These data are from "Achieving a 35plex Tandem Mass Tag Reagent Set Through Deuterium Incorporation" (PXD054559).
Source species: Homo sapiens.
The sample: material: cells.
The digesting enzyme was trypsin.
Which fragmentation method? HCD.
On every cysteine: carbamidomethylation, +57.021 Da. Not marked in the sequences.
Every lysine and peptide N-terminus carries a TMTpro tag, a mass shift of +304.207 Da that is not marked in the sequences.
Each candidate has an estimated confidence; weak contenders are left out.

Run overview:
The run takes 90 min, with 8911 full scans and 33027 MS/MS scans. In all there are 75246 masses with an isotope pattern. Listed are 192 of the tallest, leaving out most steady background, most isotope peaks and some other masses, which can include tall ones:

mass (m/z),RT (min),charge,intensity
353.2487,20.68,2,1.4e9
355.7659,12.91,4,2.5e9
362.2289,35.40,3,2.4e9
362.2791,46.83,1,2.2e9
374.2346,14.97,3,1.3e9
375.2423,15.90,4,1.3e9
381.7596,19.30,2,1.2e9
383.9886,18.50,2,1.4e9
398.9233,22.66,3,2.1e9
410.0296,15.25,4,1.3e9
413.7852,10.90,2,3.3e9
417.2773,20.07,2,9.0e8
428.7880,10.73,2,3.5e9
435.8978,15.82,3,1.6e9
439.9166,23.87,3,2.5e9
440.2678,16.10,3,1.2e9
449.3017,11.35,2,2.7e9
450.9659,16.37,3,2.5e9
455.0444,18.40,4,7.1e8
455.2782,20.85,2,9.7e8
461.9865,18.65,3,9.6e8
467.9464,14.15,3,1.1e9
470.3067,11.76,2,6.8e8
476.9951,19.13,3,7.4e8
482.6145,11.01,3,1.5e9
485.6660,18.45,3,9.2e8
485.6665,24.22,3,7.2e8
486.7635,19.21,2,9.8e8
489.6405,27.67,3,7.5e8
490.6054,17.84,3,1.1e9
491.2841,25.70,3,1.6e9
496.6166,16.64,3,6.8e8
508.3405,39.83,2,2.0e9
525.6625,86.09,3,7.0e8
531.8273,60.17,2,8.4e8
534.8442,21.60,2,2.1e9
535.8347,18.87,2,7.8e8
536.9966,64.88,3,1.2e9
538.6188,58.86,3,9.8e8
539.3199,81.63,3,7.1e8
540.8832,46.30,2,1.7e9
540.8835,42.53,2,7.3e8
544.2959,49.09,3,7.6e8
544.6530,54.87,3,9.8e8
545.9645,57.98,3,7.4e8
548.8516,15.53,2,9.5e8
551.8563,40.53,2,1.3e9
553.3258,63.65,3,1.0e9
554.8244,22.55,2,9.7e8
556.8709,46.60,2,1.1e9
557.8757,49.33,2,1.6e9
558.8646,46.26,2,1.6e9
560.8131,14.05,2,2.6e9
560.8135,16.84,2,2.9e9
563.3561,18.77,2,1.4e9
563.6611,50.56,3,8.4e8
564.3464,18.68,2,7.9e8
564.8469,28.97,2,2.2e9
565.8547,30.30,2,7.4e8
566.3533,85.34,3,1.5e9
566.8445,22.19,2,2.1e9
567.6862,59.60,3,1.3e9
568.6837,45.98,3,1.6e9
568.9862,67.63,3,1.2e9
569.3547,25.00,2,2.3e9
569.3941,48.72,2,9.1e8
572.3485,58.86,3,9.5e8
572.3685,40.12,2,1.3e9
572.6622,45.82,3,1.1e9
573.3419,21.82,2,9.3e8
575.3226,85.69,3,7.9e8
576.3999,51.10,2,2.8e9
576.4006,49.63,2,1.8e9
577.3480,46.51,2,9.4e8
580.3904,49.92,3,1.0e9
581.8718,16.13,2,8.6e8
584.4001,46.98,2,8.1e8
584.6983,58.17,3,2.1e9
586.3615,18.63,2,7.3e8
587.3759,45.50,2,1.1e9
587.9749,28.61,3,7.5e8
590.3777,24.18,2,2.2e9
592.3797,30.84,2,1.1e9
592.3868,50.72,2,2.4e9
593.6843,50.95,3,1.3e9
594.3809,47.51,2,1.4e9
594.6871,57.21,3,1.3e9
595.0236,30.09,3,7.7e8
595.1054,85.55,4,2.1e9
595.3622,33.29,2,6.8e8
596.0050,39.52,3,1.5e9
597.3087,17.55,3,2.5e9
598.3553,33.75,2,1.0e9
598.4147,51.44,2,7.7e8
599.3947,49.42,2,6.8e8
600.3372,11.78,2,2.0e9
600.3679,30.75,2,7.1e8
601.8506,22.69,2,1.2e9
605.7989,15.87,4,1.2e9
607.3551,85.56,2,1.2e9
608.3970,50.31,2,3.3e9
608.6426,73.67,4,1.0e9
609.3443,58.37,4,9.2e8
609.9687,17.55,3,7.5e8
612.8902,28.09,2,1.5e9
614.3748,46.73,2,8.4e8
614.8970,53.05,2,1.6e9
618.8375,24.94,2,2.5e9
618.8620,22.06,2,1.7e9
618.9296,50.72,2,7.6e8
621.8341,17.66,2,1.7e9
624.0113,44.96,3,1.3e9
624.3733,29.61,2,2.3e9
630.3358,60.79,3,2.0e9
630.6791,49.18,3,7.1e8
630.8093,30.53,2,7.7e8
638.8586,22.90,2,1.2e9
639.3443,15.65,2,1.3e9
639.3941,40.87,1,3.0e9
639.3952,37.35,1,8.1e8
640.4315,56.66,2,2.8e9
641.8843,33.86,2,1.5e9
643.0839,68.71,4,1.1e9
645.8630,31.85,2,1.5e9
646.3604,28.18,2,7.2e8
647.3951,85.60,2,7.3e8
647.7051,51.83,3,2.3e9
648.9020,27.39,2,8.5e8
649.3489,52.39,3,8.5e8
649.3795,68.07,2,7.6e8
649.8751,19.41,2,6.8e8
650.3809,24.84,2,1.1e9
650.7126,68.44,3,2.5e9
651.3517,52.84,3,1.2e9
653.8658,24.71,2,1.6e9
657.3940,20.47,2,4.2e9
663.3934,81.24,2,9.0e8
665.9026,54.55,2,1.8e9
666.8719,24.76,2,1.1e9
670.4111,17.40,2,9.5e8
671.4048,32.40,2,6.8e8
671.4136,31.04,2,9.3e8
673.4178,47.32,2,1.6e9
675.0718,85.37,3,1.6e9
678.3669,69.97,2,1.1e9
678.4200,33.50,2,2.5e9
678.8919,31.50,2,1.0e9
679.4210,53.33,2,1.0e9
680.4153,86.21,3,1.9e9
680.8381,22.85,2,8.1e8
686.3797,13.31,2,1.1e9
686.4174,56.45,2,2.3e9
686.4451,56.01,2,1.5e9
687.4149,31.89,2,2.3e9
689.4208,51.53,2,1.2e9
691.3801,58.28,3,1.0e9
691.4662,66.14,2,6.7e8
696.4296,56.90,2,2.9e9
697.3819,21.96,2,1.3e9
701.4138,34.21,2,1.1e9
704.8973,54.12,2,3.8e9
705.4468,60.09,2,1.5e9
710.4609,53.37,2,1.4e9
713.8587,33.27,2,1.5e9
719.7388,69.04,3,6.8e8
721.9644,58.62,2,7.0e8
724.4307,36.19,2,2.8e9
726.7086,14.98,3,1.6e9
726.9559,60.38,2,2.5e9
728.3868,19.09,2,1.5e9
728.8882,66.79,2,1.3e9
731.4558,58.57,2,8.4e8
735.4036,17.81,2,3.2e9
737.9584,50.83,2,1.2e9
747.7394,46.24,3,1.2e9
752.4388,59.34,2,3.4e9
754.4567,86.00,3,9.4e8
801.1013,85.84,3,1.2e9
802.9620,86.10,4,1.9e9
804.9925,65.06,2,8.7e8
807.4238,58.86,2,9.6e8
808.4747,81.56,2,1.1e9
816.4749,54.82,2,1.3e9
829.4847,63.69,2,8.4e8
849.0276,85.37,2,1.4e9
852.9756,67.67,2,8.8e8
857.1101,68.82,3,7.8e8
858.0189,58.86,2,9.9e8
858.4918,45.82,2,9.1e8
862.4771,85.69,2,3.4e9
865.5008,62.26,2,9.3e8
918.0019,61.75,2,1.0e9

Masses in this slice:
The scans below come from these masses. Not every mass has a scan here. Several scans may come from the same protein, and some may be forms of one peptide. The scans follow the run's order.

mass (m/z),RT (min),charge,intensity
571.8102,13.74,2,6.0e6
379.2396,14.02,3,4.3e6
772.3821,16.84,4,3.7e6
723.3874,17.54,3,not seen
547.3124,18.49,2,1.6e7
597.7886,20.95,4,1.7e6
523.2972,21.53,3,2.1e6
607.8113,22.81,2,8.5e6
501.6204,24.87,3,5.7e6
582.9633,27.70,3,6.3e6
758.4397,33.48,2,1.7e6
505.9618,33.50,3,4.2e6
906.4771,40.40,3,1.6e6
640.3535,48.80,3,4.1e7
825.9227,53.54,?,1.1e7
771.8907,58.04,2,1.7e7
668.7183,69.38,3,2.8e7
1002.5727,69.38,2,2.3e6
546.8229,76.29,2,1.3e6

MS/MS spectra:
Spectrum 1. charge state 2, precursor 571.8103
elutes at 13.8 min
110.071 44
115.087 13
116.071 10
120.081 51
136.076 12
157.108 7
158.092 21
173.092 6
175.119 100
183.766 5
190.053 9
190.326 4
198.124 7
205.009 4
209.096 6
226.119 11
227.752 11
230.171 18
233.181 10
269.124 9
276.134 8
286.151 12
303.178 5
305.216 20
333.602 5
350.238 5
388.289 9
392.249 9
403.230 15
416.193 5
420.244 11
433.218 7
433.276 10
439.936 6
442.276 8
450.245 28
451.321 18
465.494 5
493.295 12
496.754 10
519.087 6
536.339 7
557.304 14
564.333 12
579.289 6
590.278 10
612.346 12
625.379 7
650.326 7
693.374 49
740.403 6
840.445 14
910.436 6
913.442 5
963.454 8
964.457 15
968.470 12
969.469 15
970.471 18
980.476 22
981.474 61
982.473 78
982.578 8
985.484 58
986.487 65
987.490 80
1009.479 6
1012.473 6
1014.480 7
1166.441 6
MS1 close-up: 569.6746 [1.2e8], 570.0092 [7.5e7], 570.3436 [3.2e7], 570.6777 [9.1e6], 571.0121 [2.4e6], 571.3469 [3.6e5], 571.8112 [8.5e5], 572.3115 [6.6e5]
Peptide candidates:
1. STAEFQR: 0.99
Source protein: Bromodomain-containing protein 8 (BRD8, Q9H0E9)
Annotation:
imm F	120.081
y1-18	157.108
y1-17	158.092
y1	175.119
y2-17	286.151
y2	303.178
intact tag	305.216
b1	392.249
y3-17	433.218
y3	450.245
b2	493.295
a3	536.339
b3	564.333
y4	579.289
y5	650.326
b4	693.374
b5	840.445

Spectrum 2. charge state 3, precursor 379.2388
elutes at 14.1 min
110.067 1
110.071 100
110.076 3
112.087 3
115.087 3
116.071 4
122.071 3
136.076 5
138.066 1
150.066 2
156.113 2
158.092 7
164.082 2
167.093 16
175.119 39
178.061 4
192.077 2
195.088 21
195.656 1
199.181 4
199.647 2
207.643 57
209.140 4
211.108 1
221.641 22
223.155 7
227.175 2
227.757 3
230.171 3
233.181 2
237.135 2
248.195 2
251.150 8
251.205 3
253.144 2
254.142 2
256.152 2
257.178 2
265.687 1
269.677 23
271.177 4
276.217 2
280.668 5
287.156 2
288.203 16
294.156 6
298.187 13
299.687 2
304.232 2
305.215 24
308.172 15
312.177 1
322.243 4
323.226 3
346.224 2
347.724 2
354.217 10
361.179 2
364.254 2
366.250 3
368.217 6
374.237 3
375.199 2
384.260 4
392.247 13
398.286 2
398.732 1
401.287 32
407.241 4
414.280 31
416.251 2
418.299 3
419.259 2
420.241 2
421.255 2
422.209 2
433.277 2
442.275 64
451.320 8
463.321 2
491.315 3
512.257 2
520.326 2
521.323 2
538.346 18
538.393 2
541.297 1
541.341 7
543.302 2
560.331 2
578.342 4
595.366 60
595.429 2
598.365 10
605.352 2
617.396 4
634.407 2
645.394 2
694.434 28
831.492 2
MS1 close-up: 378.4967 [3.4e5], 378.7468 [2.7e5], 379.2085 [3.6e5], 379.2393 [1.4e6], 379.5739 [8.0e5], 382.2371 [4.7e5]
Peptide candidates:
1. HVGHLLR: 0.99
Source protein: Glutathione synthetase (GSS, P48637)
Annotation:
imm H	110.071
imm R-17	112.087
y1-17	158.092
int(GH-28)	167.093
y1	175.119
int(GH)	195.088
int(LL-28)	199.181
b1^2+	221.641
int(HL-28)	223.155
int(LL)	227.175
int(HL)	251.150
y4^2+	269.677
b2^2+	271.177
y2	288.203
int(VGH)	294.156
y5^2+	298.187
b3^2+	299.687
intact tag	305.215
int(GHL)	308.172
y6^2+	347.724
b4^2+	368.217
y3-17	384.260
y3	401.287
int(VGHL)	407.241
a1	414.280
int(GHLL)	421.255
b1	442.275
y4-17	521.323
y4	538.346
b2	541.341
y5-17	578.342
y5	595.366
b3	598.365
y6	694.434

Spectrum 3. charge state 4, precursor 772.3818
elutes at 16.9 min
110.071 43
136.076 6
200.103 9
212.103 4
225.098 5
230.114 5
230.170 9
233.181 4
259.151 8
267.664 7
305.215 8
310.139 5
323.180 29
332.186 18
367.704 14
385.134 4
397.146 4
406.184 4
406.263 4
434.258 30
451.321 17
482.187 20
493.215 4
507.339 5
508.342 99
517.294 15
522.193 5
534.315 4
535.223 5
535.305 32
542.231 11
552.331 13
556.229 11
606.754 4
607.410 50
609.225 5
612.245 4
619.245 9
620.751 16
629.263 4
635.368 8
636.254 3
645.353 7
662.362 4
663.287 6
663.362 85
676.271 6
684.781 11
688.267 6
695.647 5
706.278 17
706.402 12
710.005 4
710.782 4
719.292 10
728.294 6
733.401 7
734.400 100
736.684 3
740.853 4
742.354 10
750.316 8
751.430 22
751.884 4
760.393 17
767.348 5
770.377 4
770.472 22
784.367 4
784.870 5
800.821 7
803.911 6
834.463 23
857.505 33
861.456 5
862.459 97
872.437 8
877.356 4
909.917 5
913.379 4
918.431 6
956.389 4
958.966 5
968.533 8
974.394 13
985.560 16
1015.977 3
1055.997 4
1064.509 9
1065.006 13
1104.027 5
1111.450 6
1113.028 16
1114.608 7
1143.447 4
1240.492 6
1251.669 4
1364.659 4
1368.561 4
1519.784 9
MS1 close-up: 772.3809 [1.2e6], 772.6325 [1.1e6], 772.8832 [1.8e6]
Peptide candidates:
1. ETQAQPPDGDHSPGNHEQSYVGK: 0.99
Source protein: Peroxisomal membrane protein PEX16 (PEX16, Q9Y5Y5)
Annotation:
imm H	110.071
imm Y	136.076
int(QA)	200.103
int(TQ-18)	212.103
int(HS)	225.098
int(TQ)	230.114
intact tag	305.215
int(PPD)	310.139
int(PDGD)	385.134
int(GDHS)	397.146
int(PGNH)	406.184
a1	406.263
b1	434.258
y1	451.321
int(PPDGD)	482.187
y2	508.342
b2-18	517.294
int(PDGDH)	522.193
int(PGNHE)	535.223
b2	535.305
y3	607.410
int(PDGDHS)	609.225
int(PPDGDH)	619.245
a3	635.368
b3-18	645.353
int(PGNHEQ)	663.287
b3	663.362
a4	706.402
y17^3+	710.005
b4	734.400
b11^2+	740.853
y18^3+	742.354
y11-17^2+	751.884
y11^2+	760.393
y4	770.472
b12^2+	784.367
b12^2+ 13C	784.870
y12^2+	803.911
a5	834.463
y5	857.505
b5	862.459
y13^2+	872.437
b15-17^2+	909.917
b15^2+	918.431
y6-17	968.533
y6	985.560
y16^2+	1015.977
y17-17^2+	1055.997
y17^2+	1064.509
y17^2+ 13C	1065.006
y18-18^2+	1104.027
y18^2+	1113.028
y7	1114.608
y8	1251.669
y11	1519.784

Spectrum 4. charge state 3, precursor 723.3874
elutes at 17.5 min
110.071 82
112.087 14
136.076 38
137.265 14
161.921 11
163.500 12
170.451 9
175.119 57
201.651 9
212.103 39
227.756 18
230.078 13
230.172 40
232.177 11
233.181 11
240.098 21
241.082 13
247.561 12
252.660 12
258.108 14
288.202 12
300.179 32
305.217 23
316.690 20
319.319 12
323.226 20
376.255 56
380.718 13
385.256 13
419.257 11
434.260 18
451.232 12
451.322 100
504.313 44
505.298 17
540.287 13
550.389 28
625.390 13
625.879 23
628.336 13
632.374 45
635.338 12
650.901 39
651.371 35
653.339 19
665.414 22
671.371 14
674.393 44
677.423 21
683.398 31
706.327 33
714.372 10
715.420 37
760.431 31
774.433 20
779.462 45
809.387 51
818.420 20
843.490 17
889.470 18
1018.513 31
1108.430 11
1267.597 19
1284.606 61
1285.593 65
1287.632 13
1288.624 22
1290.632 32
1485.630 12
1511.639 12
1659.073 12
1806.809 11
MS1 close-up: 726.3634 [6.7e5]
Peptide candidates:
1. AQQQEEQGSVNDVK: 0.99
Source protein: Ribosomal biogenesis protein LAS1L (LAS1L, Q9Y4W2)
Annotation:
intact tag	305.217
b1	376.255
y1	451.322
b2	504.313
y2	550.389
b3	632.374
y3	665.414
b4	760.431
y4	779.462
b5	889.470
b6	1018.513
b9	1290.632

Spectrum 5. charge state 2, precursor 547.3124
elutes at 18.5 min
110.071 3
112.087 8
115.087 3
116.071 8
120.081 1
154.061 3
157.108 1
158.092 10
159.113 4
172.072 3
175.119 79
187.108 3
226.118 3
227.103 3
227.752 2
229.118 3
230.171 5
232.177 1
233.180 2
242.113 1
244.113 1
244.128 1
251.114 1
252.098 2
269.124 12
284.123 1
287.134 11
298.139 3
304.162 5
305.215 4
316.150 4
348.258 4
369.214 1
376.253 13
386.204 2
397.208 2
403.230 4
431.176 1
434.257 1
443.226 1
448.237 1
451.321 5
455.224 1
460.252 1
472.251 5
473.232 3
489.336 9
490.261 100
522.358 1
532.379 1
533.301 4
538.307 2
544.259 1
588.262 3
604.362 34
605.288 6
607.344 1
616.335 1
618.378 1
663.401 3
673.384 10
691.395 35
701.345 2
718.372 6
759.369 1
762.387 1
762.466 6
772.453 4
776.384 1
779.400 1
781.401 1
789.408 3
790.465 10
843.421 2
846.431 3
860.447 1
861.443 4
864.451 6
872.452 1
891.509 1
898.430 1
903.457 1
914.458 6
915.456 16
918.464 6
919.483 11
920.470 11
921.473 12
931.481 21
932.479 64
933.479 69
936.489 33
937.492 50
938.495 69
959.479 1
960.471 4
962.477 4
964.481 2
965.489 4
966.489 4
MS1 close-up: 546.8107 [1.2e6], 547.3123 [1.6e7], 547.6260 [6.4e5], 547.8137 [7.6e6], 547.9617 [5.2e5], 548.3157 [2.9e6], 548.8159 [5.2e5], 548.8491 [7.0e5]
Peptide candidates:
1. ALDSVER: 0.99
Source protein: Exosome complex component RRP46 (EXOSC5, Q9NQT4)
Annotation:
imm R-17	112.087
y1-18	157.108
y1-17	158.092
y1	175.119
y2-17	287.134
int(LDS-18)	298.139
y2	304.162
intact tag	305.215
int(LDS)	316.150
a1	348.258
b1	376.253
y3-17	386.204
y3	403.230
int(DSVE)	431.176
y4-18	472.251
y4-17	473.232
b2	489.336
y4	490.261
precursor-18^2+	538.307
y5-17	588.262
b3	604.362
y5	605.288
a4	663.401
b4-18	673.384
b4	691.395
y6-17	701.345
y6	718.372
a5	762.466
b5-18	772.453
b5	790.465

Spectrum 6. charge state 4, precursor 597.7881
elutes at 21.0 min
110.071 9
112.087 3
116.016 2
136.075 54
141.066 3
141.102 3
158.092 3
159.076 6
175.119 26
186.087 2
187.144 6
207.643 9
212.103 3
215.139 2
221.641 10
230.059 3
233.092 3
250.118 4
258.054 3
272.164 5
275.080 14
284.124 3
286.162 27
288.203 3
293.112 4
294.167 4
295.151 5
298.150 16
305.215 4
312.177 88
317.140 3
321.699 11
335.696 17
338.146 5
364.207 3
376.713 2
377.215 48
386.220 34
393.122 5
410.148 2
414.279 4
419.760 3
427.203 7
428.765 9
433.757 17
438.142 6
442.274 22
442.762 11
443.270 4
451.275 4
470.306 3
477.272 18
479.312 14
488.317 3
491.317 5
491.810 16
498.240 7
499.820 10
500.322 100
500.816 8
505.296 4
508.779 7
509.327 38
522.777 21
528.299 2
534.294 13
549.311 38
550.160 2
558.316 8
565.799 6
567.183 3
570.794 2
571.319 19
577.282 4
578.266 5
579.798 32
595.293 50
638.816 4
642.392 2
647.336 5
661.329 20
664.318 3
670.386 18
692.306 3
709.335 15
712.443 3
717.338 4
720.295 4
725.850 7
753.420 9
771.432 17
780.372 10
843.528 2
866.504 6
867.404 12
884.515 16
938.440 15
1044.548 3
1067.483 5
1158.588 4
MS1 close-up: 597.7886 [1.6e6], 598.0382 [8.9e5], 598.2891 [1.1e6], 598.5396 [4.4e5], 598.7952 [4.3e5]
Peptide candidates:
1. HEVTICNYEASANPADHR: 0.99
Source protein: PITH domain-containing protein 1 (PITHD1, Q9GZP4)
Annotation:
imm H	110.071
imm R-17	112.087
imm Y	136.075
int(AS-18)	141.066
y1-17	158.092
int(AS)	159.076
y1	175.119
int(AN)	186.087
int(TI-28)	187.144
int(NP)	212.103
int(TI)	215.139
b1^2+	221.641
int(CN)	275.080
int(PAD)	284.124
b2^2+	286.162
int(YE)	293.112
y2-18	294.167
y2-17	295.151
y5^2+	298.150
intact tag	305.215
y2	312.177
b3^2+	335.696
b4-18^2+	377.215
b4^2+	386.220
a1	414.279
y3	427.203
b5-18^2+	433.757
int(CNY)	438.142
b1	442.274
b5^2+	442.762
y4	498.240
b6^2+	522.777
int(CNYE)	567.183
b7-18^2+	570.794
b2	571.319
y5-18	577.282
y5-17	578.266
b7^2+	579.798
y5	595.293
a3	642.392
b8^2+	661.329
b3	670.386
y6-17	692.306
y6	709.335
b9-17^2+	717.338
b9^2+	725.850
b4-18	753.420
b4	771.432
y7	780.372
b5-18	866.504
y8	867.404
b5	884.515
y9	938.440
b6	1044.548
y10	1067.483
b7	1158.588

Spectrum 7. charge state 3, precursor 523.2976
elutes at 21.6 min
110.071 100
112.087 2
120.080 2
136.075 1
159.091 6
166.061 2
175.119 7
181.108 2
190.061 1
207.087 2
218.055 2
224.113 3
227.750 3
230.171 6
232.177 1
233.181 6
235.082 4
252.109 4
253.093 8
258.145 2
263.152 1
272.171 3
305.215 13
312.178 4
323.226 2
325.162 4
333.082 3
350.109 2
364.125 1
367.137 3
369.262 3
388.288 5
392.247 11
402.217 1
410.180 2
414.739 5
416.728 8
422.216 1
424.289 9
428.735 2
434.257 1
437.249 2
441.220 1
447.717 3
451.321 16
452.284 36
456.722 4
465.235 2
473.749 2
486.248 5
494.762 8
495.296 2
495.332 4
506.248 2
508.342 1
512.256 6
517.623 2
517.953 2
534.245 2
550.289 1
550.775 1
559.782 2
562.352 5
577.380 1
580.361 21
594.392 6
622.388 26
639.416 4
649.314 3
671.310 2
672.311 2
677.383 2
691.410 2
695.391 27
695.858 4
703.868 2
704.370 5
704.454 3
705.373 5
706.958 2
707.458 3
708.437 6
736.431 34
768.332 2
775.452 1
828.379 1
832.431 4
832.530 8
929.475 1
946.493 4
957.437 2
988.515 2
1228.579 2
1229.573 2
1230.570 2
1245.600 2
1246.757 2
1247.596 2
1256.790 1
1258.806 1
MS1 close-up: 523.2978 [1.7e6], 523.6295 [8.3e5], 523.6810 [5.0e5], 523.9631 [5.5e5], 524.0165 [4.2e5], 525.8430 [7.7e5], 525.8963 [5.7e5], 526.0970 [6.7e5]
Peptide candidates:
1. FAVNHDEK: 0.99
Source protein: Rho GTPase-activating protein 12 (ARHGAP12, Q8IWW6)
Annotation:
imm H	110.071
imm F	120.080
int(NH-28)	224.113
int(NH)	252.109
int(HD)	253.093
intact tag	305.215
int(NHD)	367.137
y4^2+	416.728
int(AVNH)	422.216
a1	424.289
b5-17^2+	428.735
b5^2+	437.249
y1	451.321
b1	452.284
y5-17^2+	465.235
y5^2+	473.749
b6-17^2+	486.248
b6^2+	494.762
precursor-17^3+	517.623
precursor-17^3+ 13C	517.953
b7-17^2+	550.775
y2-18	562.352
y2	580.361
a3	594.392
b3	622.388
y3-18	677.383
y3	695.391
a4	708.437
b4	736.431
y5	946.493
b6	988.515

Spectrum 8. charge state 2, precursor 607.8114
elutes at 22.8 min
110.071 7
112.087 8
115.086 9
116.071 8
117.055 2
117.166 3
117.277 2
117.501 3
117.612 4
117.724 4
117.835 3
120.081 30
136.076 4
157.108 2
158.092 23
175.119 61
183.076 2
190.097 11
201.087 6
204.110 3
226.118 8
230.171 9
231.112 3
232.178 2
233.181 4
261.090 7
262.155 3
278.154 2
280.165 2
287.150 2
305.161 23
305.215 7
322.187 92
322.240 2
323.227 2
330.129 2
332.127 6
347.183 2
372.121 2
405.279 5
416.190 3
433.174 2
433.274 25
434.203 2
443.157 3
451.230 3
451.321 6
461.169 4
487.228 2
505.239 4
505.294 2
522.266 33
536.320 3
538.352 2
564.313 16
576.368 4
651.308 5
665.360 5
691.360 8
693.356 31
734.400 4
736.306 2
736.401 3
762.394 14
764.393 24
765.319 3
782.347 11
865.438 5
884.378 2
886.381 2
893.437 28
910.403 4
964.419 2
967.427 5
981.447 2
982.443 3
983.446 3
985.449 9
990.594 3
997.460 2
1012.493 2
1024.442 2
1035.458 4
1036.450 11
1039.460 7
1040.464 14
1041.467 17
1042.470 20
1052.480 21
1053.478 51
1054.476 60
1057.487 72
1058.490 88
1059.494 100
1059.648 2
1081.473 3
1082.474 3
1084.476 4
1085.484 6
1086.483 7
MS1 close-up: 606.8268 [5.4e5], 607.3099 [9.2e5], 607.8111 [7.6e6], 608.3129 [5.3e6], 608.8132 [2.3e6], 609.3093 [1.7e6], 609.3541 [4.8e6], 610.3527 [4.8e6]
Peptide candidates:
1. QMEAEFR: 0.99
Source protein: Endoribonuclease Dicer (DICER1, Q9UPY3)
Annotation:
imm R-17	112.087
imm F	120.081
y1-18	157.108
y1-17	158.092
y1	175.119
y2-17	305.161
intact tag	305.215
y2	322.187
int(EAE)	330.129
int(MEA)	332.127
a1	405.279
b1	433.274
y3-17	434.203
y3	451.230
int(MEAE)	461.169
y4-17	505.239
y4	522.266
a2	536.320
b2	564.313
y5	651.308
a3	665.360
b3	693.356
a4	736.401
b4	764.393
y6-17	765.319
y6	782.347
a5	865.438
b5	893.437

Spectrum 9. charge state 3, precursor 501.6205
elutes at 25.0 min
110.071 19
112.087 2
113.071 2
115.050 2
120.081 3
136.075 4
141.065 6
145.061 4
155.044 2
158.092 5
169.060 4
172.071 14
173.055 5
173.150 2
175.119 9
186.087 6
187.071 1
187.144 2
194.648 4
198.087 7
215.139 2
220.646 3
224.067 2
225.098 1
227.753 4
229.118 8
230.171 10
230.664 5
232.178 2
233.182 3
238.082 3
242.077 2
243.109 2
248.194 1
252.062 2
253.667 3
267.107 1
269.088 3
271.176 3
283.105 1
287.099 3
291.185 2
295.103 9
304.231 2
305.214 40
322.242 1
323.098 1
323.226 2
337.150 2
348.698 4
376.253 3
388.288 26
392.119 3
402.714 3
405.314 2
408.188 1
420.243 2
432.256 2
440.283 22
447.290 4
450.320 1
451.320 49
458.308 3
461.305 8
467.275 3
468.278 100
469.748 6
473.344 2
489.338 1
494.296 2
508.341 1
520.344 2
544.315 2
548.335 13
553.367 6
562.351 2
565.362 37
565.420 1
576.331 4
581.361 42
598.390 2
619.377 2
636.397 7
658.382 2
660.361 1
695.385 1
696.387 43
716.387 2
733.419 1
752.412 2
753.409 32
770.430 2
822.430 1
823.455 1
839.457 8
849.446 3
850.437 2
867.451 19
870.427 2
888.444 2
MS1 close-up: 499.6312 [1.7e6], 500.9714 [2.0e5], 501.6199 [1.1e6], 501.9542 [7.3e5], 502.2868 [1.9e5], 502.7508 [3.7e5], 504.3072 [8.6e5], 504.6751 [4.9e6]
Peptide candidates:
1. YLDGNANK: 0.99
Source protein: Endoribonuclease Dicer (DICER1, Q9UPY3)
Annotation:
imm Y	136.075
int(DG-28)	145.061
int(NA-28)	158.092
int(GN)	172.071
int(DG)	173.055
int(NA)	186.087
int(LD)	229.118
int(GNA)	243.109
int(DGN)	287.099
intact tag	305.214
a1	440.283
y1	451.320
b1	468.278
y2-17	548.335
a2	553.367
y2	565.362
b2	581.361
y3-17	619.377
y3	636.397
b3	696.387
y4-17	733.419
b4	753.409
a5	839.457
b5-18	849.446
b5	867.451

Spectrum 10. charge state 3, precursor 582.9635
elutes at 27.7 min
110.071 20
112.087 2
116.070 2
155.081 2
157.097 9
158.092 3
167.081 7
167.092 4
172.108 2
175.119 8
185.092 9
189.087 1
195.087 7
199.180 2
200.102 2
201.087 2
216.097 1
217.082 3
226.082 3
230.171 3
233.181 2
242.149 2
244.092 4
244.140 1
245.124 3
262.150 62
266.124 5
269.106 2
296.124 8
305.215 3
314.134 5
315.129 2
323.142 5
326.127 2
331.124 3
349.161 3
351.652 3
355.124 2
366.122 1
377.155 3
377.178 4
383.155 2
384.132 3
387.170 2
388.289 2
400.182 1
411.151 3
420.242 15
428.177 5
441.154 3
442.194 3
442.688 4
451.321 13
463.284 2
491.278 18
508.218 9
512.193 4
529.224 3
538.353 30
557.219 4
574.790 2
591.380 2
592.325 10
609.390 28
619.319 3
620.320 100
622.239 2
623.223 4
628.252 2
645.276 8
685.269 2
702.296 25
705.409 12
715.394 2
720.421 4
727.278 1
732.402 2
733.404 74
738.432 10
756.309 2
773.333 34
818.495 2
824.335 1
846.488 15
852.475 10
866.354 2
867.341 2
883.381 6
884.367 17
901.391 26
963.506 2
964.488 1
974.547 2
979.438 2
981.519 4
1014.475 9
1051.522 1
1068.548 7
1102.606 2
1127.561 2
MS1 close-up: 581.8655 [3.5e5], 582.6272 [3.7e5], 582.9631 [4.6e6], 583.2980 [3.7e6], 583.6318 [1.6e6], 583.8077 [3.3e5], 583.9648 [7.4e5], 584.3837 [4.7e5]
Peptide candidates:
1. DAELIQAGHMDSR: 0.99
Source protein: Bromodomain-containing protein 8 (BRD8, Q9H0E9)
Annotation:
imm H	110.071
imm R-17	112.087
y1-17	158.092
int(GH-28)	167.092
int(QA-28)	172.108
y1	175.119
int(GH)	195.087
int(QA)	200.102
int(AE)	201.087
int(IQ)	242.149
y2-18	244.140
y2-17	245.124
y2	262.150
int(AGH)	266.124
int(HM)	269.106
intact tag	305.215
y5-18^2+	314.134
y5^2+	323.142
int(GHM)	326.127
y6^2+	351.652
y3	377.178
int(HMD)	384.132
y7^2+	387.170
b1	420.242
int(GHMD)	441.154
y8-18^2+	442.194
y8-17^2+	442.688
a2	463.284
b2	491.278
y4	508.218
a3	592.325
b3	620.320
y5-17	628.252
y5	645.276
y6-17	685.269
y6	702.296
a4	705.409
b4-18	715.394
b4	733.404
y7-17	756.309
y7	773.333
a5	818.495
b5	846.488
y8-18	883.381
y8-17	884.367
y8	901.391
b6	974.547
y9	1014.475
b8	1102.606
y10	1127.561

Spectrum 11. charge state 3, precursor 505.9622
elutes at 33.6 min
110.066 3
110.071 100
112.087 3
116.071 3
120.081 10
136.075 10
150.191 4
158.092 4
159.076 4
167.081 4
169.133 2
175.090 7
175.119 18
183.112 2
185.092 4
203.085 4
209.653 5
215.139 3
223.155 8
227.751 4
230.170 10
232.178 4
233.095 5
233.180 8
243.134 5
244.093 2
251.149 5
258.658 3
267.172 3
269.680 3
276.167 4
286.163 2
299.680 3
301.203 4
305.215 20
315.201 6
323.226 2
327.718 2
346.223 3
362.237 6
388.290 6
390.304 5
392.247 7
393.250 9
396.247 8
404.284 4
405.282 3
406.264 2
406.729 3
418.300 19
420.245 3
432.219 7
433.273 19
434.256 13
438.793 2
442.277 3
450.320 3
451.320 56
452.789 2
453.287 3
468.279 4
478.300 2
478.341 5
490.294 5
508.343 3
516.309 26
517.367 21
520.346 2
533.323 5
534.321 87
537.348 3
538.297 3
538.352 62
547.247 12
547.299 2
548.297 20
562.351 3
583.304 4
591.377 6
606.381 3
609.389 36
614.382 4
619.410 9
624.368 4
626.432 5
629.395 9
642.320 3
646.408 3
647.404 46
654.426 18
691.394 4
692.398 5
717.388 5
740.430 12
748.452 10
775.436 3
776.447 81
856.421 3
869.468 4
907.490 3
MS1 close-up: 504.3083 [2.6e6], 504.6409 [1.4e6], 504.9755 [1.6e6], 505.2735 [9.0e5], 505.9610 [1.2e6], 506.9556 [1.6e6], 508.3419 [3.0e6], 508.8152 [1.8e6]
Peptide candidates:
1. GATIEMASK: 0.99
Source protein: Rho GTPase-activating protein 12 (ARHGAP12, Q8IWW6)
Annotation:
int(AS)	159.076
int(MA-28)	175.090
int(MA)	203.085
int(TI)	215.139
int(IE)	243.134
y2^2+	269.680
intact tag	305.215
b1	362.237
a2	405.282
b2	433.273
y1	451.320
b3-18	516.309
y2-18	520.346
b3	534.321
y2	538.352
y3-18	591.377
y3	609.389
a4	619.410
b4-18	629.395
b4	647.404
y4	740.430
a5	748.452
b5	776.447
y5	869.468
b6	907.490

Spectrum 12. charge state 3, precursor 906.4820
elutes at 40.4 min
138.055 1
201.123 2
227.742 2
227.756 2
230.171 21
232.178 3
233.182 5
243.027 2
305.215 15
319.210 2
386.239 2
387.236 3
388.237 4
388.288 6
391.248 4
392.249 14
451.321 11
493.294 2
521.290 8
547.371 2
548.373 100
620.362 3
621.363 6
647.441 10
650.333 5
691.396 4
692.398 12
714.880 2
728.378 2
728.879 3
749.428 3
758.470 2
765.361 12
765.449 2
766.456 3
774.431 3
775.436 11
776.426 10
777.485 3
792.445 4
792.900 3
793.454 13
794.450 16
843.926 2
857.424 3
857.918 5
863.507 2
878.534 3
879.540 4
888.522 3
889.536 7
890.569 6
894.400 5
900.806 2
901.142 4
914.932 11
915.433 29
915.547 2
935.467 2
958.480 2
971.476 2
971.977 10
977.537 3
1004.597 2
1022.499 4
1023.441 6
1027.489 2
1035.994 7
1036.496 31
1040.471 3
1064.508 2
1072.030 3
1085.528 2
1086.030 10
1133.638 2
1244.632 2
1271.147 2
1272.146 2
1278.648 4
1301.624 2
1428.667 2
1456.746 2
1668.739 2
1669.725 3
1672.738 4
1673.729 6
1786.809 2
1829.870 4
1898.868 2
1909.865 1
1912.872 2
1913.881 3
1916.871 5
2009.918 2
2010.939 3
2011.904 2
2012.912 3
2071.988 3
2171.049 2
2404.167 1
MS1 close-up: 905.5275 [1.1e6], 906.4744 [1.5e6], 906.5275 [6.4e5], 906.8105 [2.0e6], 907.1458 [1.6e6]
Peptide candidates:
1. SEEDEEKEEDIEVPK: 0.99
Source protein: Endoribonuclease Dicer (DICER1, Q9UPY3)
Annotation:
intact tag	305.215
b1	392.249
y1	451.321
a2	493.294
b2	521.290
y2	548.373
y3	647.441
b3	650.333
int(EEK)	691.396
b7^2+	728.378
b7^2+ 13C	728.879
y4-18	758.470
b4	765.361
b8^2+	792.900
b9^2+	857.424
b9^2+ 13C	857.918
b5	894.400
precursor-17^3+	900.806
precursor-17^3+ 13C	901.142
b10^2+	914.932
b11^2+	971.476
y6	1004.597
b6	1023.441
b12-17^2+	1027.489
b12^2+	1035.994
b13^2+	1085.528
y7	1133.638

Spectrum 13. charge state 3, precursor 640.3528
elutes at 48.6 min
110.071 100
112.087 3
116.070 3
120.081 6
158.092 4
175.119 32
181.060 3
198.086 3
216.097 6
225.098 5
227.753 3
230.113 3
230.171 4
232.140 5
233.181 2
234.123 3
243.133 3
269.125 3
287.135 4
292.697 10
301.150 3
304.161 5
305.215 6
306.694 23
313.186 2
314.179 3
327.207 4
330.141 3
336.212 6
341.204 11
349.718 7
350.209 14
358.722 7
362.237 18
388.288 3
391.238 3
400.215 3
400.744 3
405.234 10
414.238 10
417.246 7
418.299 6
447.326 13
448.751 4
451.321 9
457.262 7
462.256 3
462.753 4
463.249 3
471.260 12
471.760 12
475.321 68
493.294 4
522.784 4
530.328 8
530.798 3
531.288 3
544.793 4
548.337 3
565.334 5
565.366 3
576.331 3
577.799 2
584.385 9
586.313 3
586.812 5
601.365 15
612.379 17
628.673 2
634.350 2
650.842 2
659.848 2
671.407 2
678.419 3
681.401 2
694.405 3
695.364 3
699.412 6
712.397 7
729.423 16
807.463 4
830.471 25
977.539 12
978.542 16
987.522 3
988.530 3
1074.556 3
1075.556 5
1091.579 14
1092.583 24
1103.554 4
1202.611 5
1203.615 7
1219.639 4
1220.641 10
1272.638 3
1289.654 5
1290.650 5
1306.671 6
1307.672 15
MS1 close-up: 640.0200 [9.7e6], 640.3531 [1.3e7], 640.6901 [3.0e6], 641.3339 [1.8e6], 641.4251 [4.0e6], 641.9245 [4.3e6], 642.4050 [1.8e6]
Peptide candidates:
1. GLHSQNFTQALLER via the M+1 peak: 0.90
Source protein: Ribosomal biogenesis protein LAS1L (LAS1L, Q9Y4W2)
Annotation:
imm H	110.071
imm R-17	112.087
imm F	120.081
y1-17	158.092
y1	175.119
int(SQ-18)	198.086
int(SQ)	216.097
int(HS)	225.098
int(TQ)	230.113
int(LE)	243.133
y2-17	287.135
int(TQA)	301.150
y2	304.161
intact tag	305.215
b3^2+	306.694
int(QAL)	313.186
int(SQN)	330.141
b4-18^2+	341.204
b4^2+	350.209
b1	362.237
y3-17	400.215
b5-18^2+	405.234
b5^2+	414.238
y3	417.246
a2	447.326
b6-18^2+	462.256
b6-18^2+ 13C	462.753
b6^2+	471.260
b6^2+ 13C	471.760
b2	475.321
y4	530.328
b7^2+	544.793
a3	584.385
b8-18^2+	586.313
b8-18^2+ 13C	586.812
y5	601.365
b3	612.379
precursor-17^3+	634.350
b9-17^2+	650.842
b4-18	681.401
b4	699.412
y6-17	712.397
y6	729.423
y7	830.471
y8	977.539
y8 13C	978.542
y9-17	1074.556
y9-17 13C	1075.556
y9	1091.579
y9 13C	1092.583
y10-17	1202.611
y10-17 13C	1203.615
y10	1219.639
y10 13C	1220.641
y11-17	1289.654
y11-17 13C	1290.650
y11	1306.671
y11 13C	1307.672

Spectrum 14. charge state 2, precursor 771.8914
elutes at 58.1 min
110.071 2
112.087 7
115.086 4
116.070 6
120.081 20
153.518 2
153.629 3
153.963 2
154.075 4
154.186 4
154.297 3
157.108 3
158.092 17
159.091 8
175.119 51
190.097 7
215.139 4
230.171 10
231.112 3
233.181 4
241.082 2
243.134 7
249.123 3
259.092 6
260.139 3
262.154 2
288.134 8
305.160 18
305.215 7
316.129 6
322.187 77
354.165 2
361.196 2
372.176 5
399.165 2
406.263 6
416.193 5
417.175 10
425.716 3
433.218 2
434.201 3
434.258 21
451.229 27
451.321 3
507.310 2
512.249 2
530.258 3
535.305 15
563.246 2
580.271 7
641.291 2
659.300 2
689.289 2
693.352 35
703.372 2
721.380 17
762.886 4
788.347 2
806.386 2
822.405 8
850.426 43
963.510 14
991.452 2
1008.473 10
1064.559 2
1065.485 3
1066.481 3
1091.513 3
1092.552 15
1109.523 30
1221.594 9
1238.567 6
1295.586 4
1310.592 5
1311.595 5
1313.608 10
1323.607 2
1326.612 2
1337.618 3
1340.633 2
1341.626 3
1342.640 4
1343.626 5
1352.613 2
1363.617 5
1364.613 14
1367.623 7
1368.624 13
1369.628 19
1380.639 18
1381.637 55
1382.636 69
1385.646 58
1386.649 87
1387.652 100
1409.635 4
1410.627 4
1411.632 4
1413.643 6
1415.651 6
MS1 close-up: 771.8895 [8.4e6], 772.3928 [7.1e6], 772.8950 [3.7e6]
Peptide candidates:
1. ETWELEEFR: 0.99
Source protein: Ribosomal biogenesis protein LAS1L (LAS1L, Q9Y4W2)
Annotation:
imm R-17	112.087
imm F	120.081
y1-18	157.108
y1-17	158.092
imm W	159.091
y1	175.119
int(EL-28)	215.139
int(EE-18)	241.082
int(EL)	243.134
int(EE)	259.092
int(TW-28)	260.139
int(TW)	288.134
y2-17	305.160
intact tag	305.215
int(WE)	316.129
y2	322.187
int(ELE-18)	354.165
int(ELE)	372.176
int(TWE-18)	399.165
a1	406.263
int(TWE)	417.175
y3-18	433.218
y3-17	434.201
b1	434.258
y3	451.229
a2	507.310
int(TWEL)	530.258
b2	535.305
y4-17	563.246
y4	580.271
y5	693.352
b3-18	703.372
b3	721.380
precursor-18^2+	762.886
y6	822.405
b4	850.426
b5	963.510
y7-17	991.452
y7	1008.473
a6	1064.559
y8-18	1091.513
b6	1092.552
y8	1109.523
b7	1221.594

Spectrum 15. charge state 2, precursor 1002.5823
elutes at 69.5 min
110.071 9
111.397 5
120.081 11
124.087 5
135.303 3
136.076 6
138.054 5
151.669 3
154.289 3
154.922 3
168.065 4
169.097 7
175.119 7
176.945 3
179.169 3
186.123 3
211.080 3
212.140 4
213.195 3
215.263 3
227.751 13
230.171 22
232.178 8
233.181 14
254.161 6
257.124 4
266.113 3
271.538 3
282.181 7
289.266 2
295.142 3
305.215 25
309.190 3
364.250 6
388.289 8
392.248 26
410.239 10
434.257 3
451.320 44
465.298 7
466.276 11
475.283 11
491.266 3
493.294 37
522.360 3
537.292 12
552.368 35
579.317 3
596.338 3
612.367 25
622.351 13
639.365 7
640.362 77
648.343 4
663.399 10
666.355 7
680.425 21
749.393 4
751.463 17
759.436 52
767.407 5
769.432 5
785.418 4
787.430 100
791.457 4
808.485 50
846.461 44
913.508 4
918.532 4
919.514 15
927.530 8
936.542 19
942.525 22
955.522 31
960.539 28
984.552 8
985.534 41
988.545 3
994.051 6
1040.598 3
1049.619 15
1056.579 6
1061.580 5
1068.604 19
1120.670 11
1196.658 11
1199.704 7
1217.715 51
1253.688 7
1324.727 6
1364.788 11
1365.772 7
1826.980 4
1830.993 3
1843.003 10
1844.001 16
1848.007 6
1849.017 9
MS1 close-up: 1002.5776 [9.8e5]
Peptide candidates:
1. STFFPALQGAQTK: 0.90
Source protein: Tryptophan--tRNA ligase, cytoplasmic (WARS1, P23381)
Annotation:
imm F	120.081
int(PA)	169.097
int(QGA)	257.124
int(PAL)	282.181
int(FF)	295.142
intact tag	305.215
a1	364.250
b1	392.248
int(PALQ)	410.239
y1	451.320
a2	465.298
b2-18	475.283
b2	493.294
y2	552.368
a3	612.367
b3-18	622.351
b3	640.362
y3-17	663.399
y3	680.425
y4	751.463
a4	759.436
b4	787.430
y5-17	791.457
y5	808.485
y6-18	918.532
y6-17	919.514
a6	927.530
y6	936.542
b6	955.522
y7	1049.619
b7	1068.604
y8	1120.670
b8	1196.658
y9-18	1199.704
y9	1217.715
b9	1253.688
b10	1324.727
y10	1364.788

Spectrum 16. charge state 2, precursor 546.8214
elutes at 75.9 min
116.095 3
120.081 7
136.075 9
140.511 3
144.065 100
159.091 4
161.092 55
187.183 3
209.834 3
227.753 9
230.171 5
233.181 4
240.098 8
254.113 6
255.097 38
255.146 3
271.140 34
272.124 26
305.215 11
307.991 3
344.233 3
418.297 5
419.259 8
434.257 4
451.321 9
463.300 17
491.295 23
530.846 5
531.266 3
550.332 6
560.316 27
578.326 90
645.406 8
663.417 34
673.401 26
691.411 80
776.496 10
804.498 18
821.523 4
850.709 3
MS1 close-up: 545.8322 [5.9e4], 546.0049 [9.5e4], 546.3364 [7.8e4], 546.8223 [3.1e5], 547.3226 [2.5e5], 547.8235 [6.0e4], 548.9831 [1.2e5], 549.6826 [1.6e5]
Peptide candidates: no peptide assigned

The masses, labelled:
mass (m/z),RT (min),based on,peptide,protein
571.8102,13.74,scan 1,STAEFQR,BRD8
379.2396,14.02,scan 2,HVGHLLR,GSS
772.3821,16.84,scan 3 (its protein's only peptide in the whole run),ETQAQPPDGDHSPGNHEQSYVGK,PEX16 (rests on one peptide)
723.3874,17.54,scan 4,AQQQEEQGSVNDVK,LAS1L
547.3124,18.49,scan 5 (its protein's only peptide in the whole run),ALDSVER,EXOSC5 (rests on one peptide)
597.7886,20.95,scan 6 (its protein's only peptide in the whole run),HEVTICNYEASANPADHR,PITHD1 (rests on one peptide)
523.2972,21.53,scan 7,FAVNHDEK,ARHGAP12
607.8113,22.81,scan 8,QMEAEFR,DICER1
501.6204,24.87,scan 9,YLDGNANK,DICER1
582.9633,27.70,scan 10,DAELIQAGHMDSR,BRD8
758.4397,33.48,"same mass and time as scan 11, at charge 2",GATIEMASK,ARHGAP12
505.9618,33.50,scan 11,GATIEMASK,ARHGAP12
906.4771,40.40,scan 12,SEEDEEKEEDIEVPK,DICER1
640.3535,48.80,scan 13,GLHSQNFTQALLER via the M+1 peak,LAS1L
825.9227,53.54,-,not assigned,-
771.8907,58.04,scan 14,ETWELEEFR,LAS1L
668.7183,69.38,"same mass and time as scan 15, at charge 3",STFFPALQGAQTK,WARS1
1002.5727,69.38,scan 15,STFFPALQGAQTK,WARS1
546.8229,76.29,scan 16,not assigned,-

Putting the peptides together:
- Scans 1 and 10: 2 peptides of Bromodomain-containing protein 8 (BRD8, Q9H0E9). These scans cover residues 125-137 and 768-774 of its 1235 residues.
- Scans 4, 13 and 14: 3 peptides of Ribosomal biogenesis protein LAS1L (LAS1L, Q9Y4W2). These scans cover residues 195-203, 388-401 and 552-565 of its 734 residues.
- Scans 7 and 11: 2 peptides of Rho GTPase-activating protein 12 (ARHGAP12, Q8IWW6). These scans cover residues 526-534 and 705-712 of its 846 residues.
- Scans 8, 9 and 12: 3 peptides of Endoribonuclease Dicer (DICER1, Q9UPY3). These scans cover residues 493-499, 1242-1249 and 1792-1806 of its 1922 residues.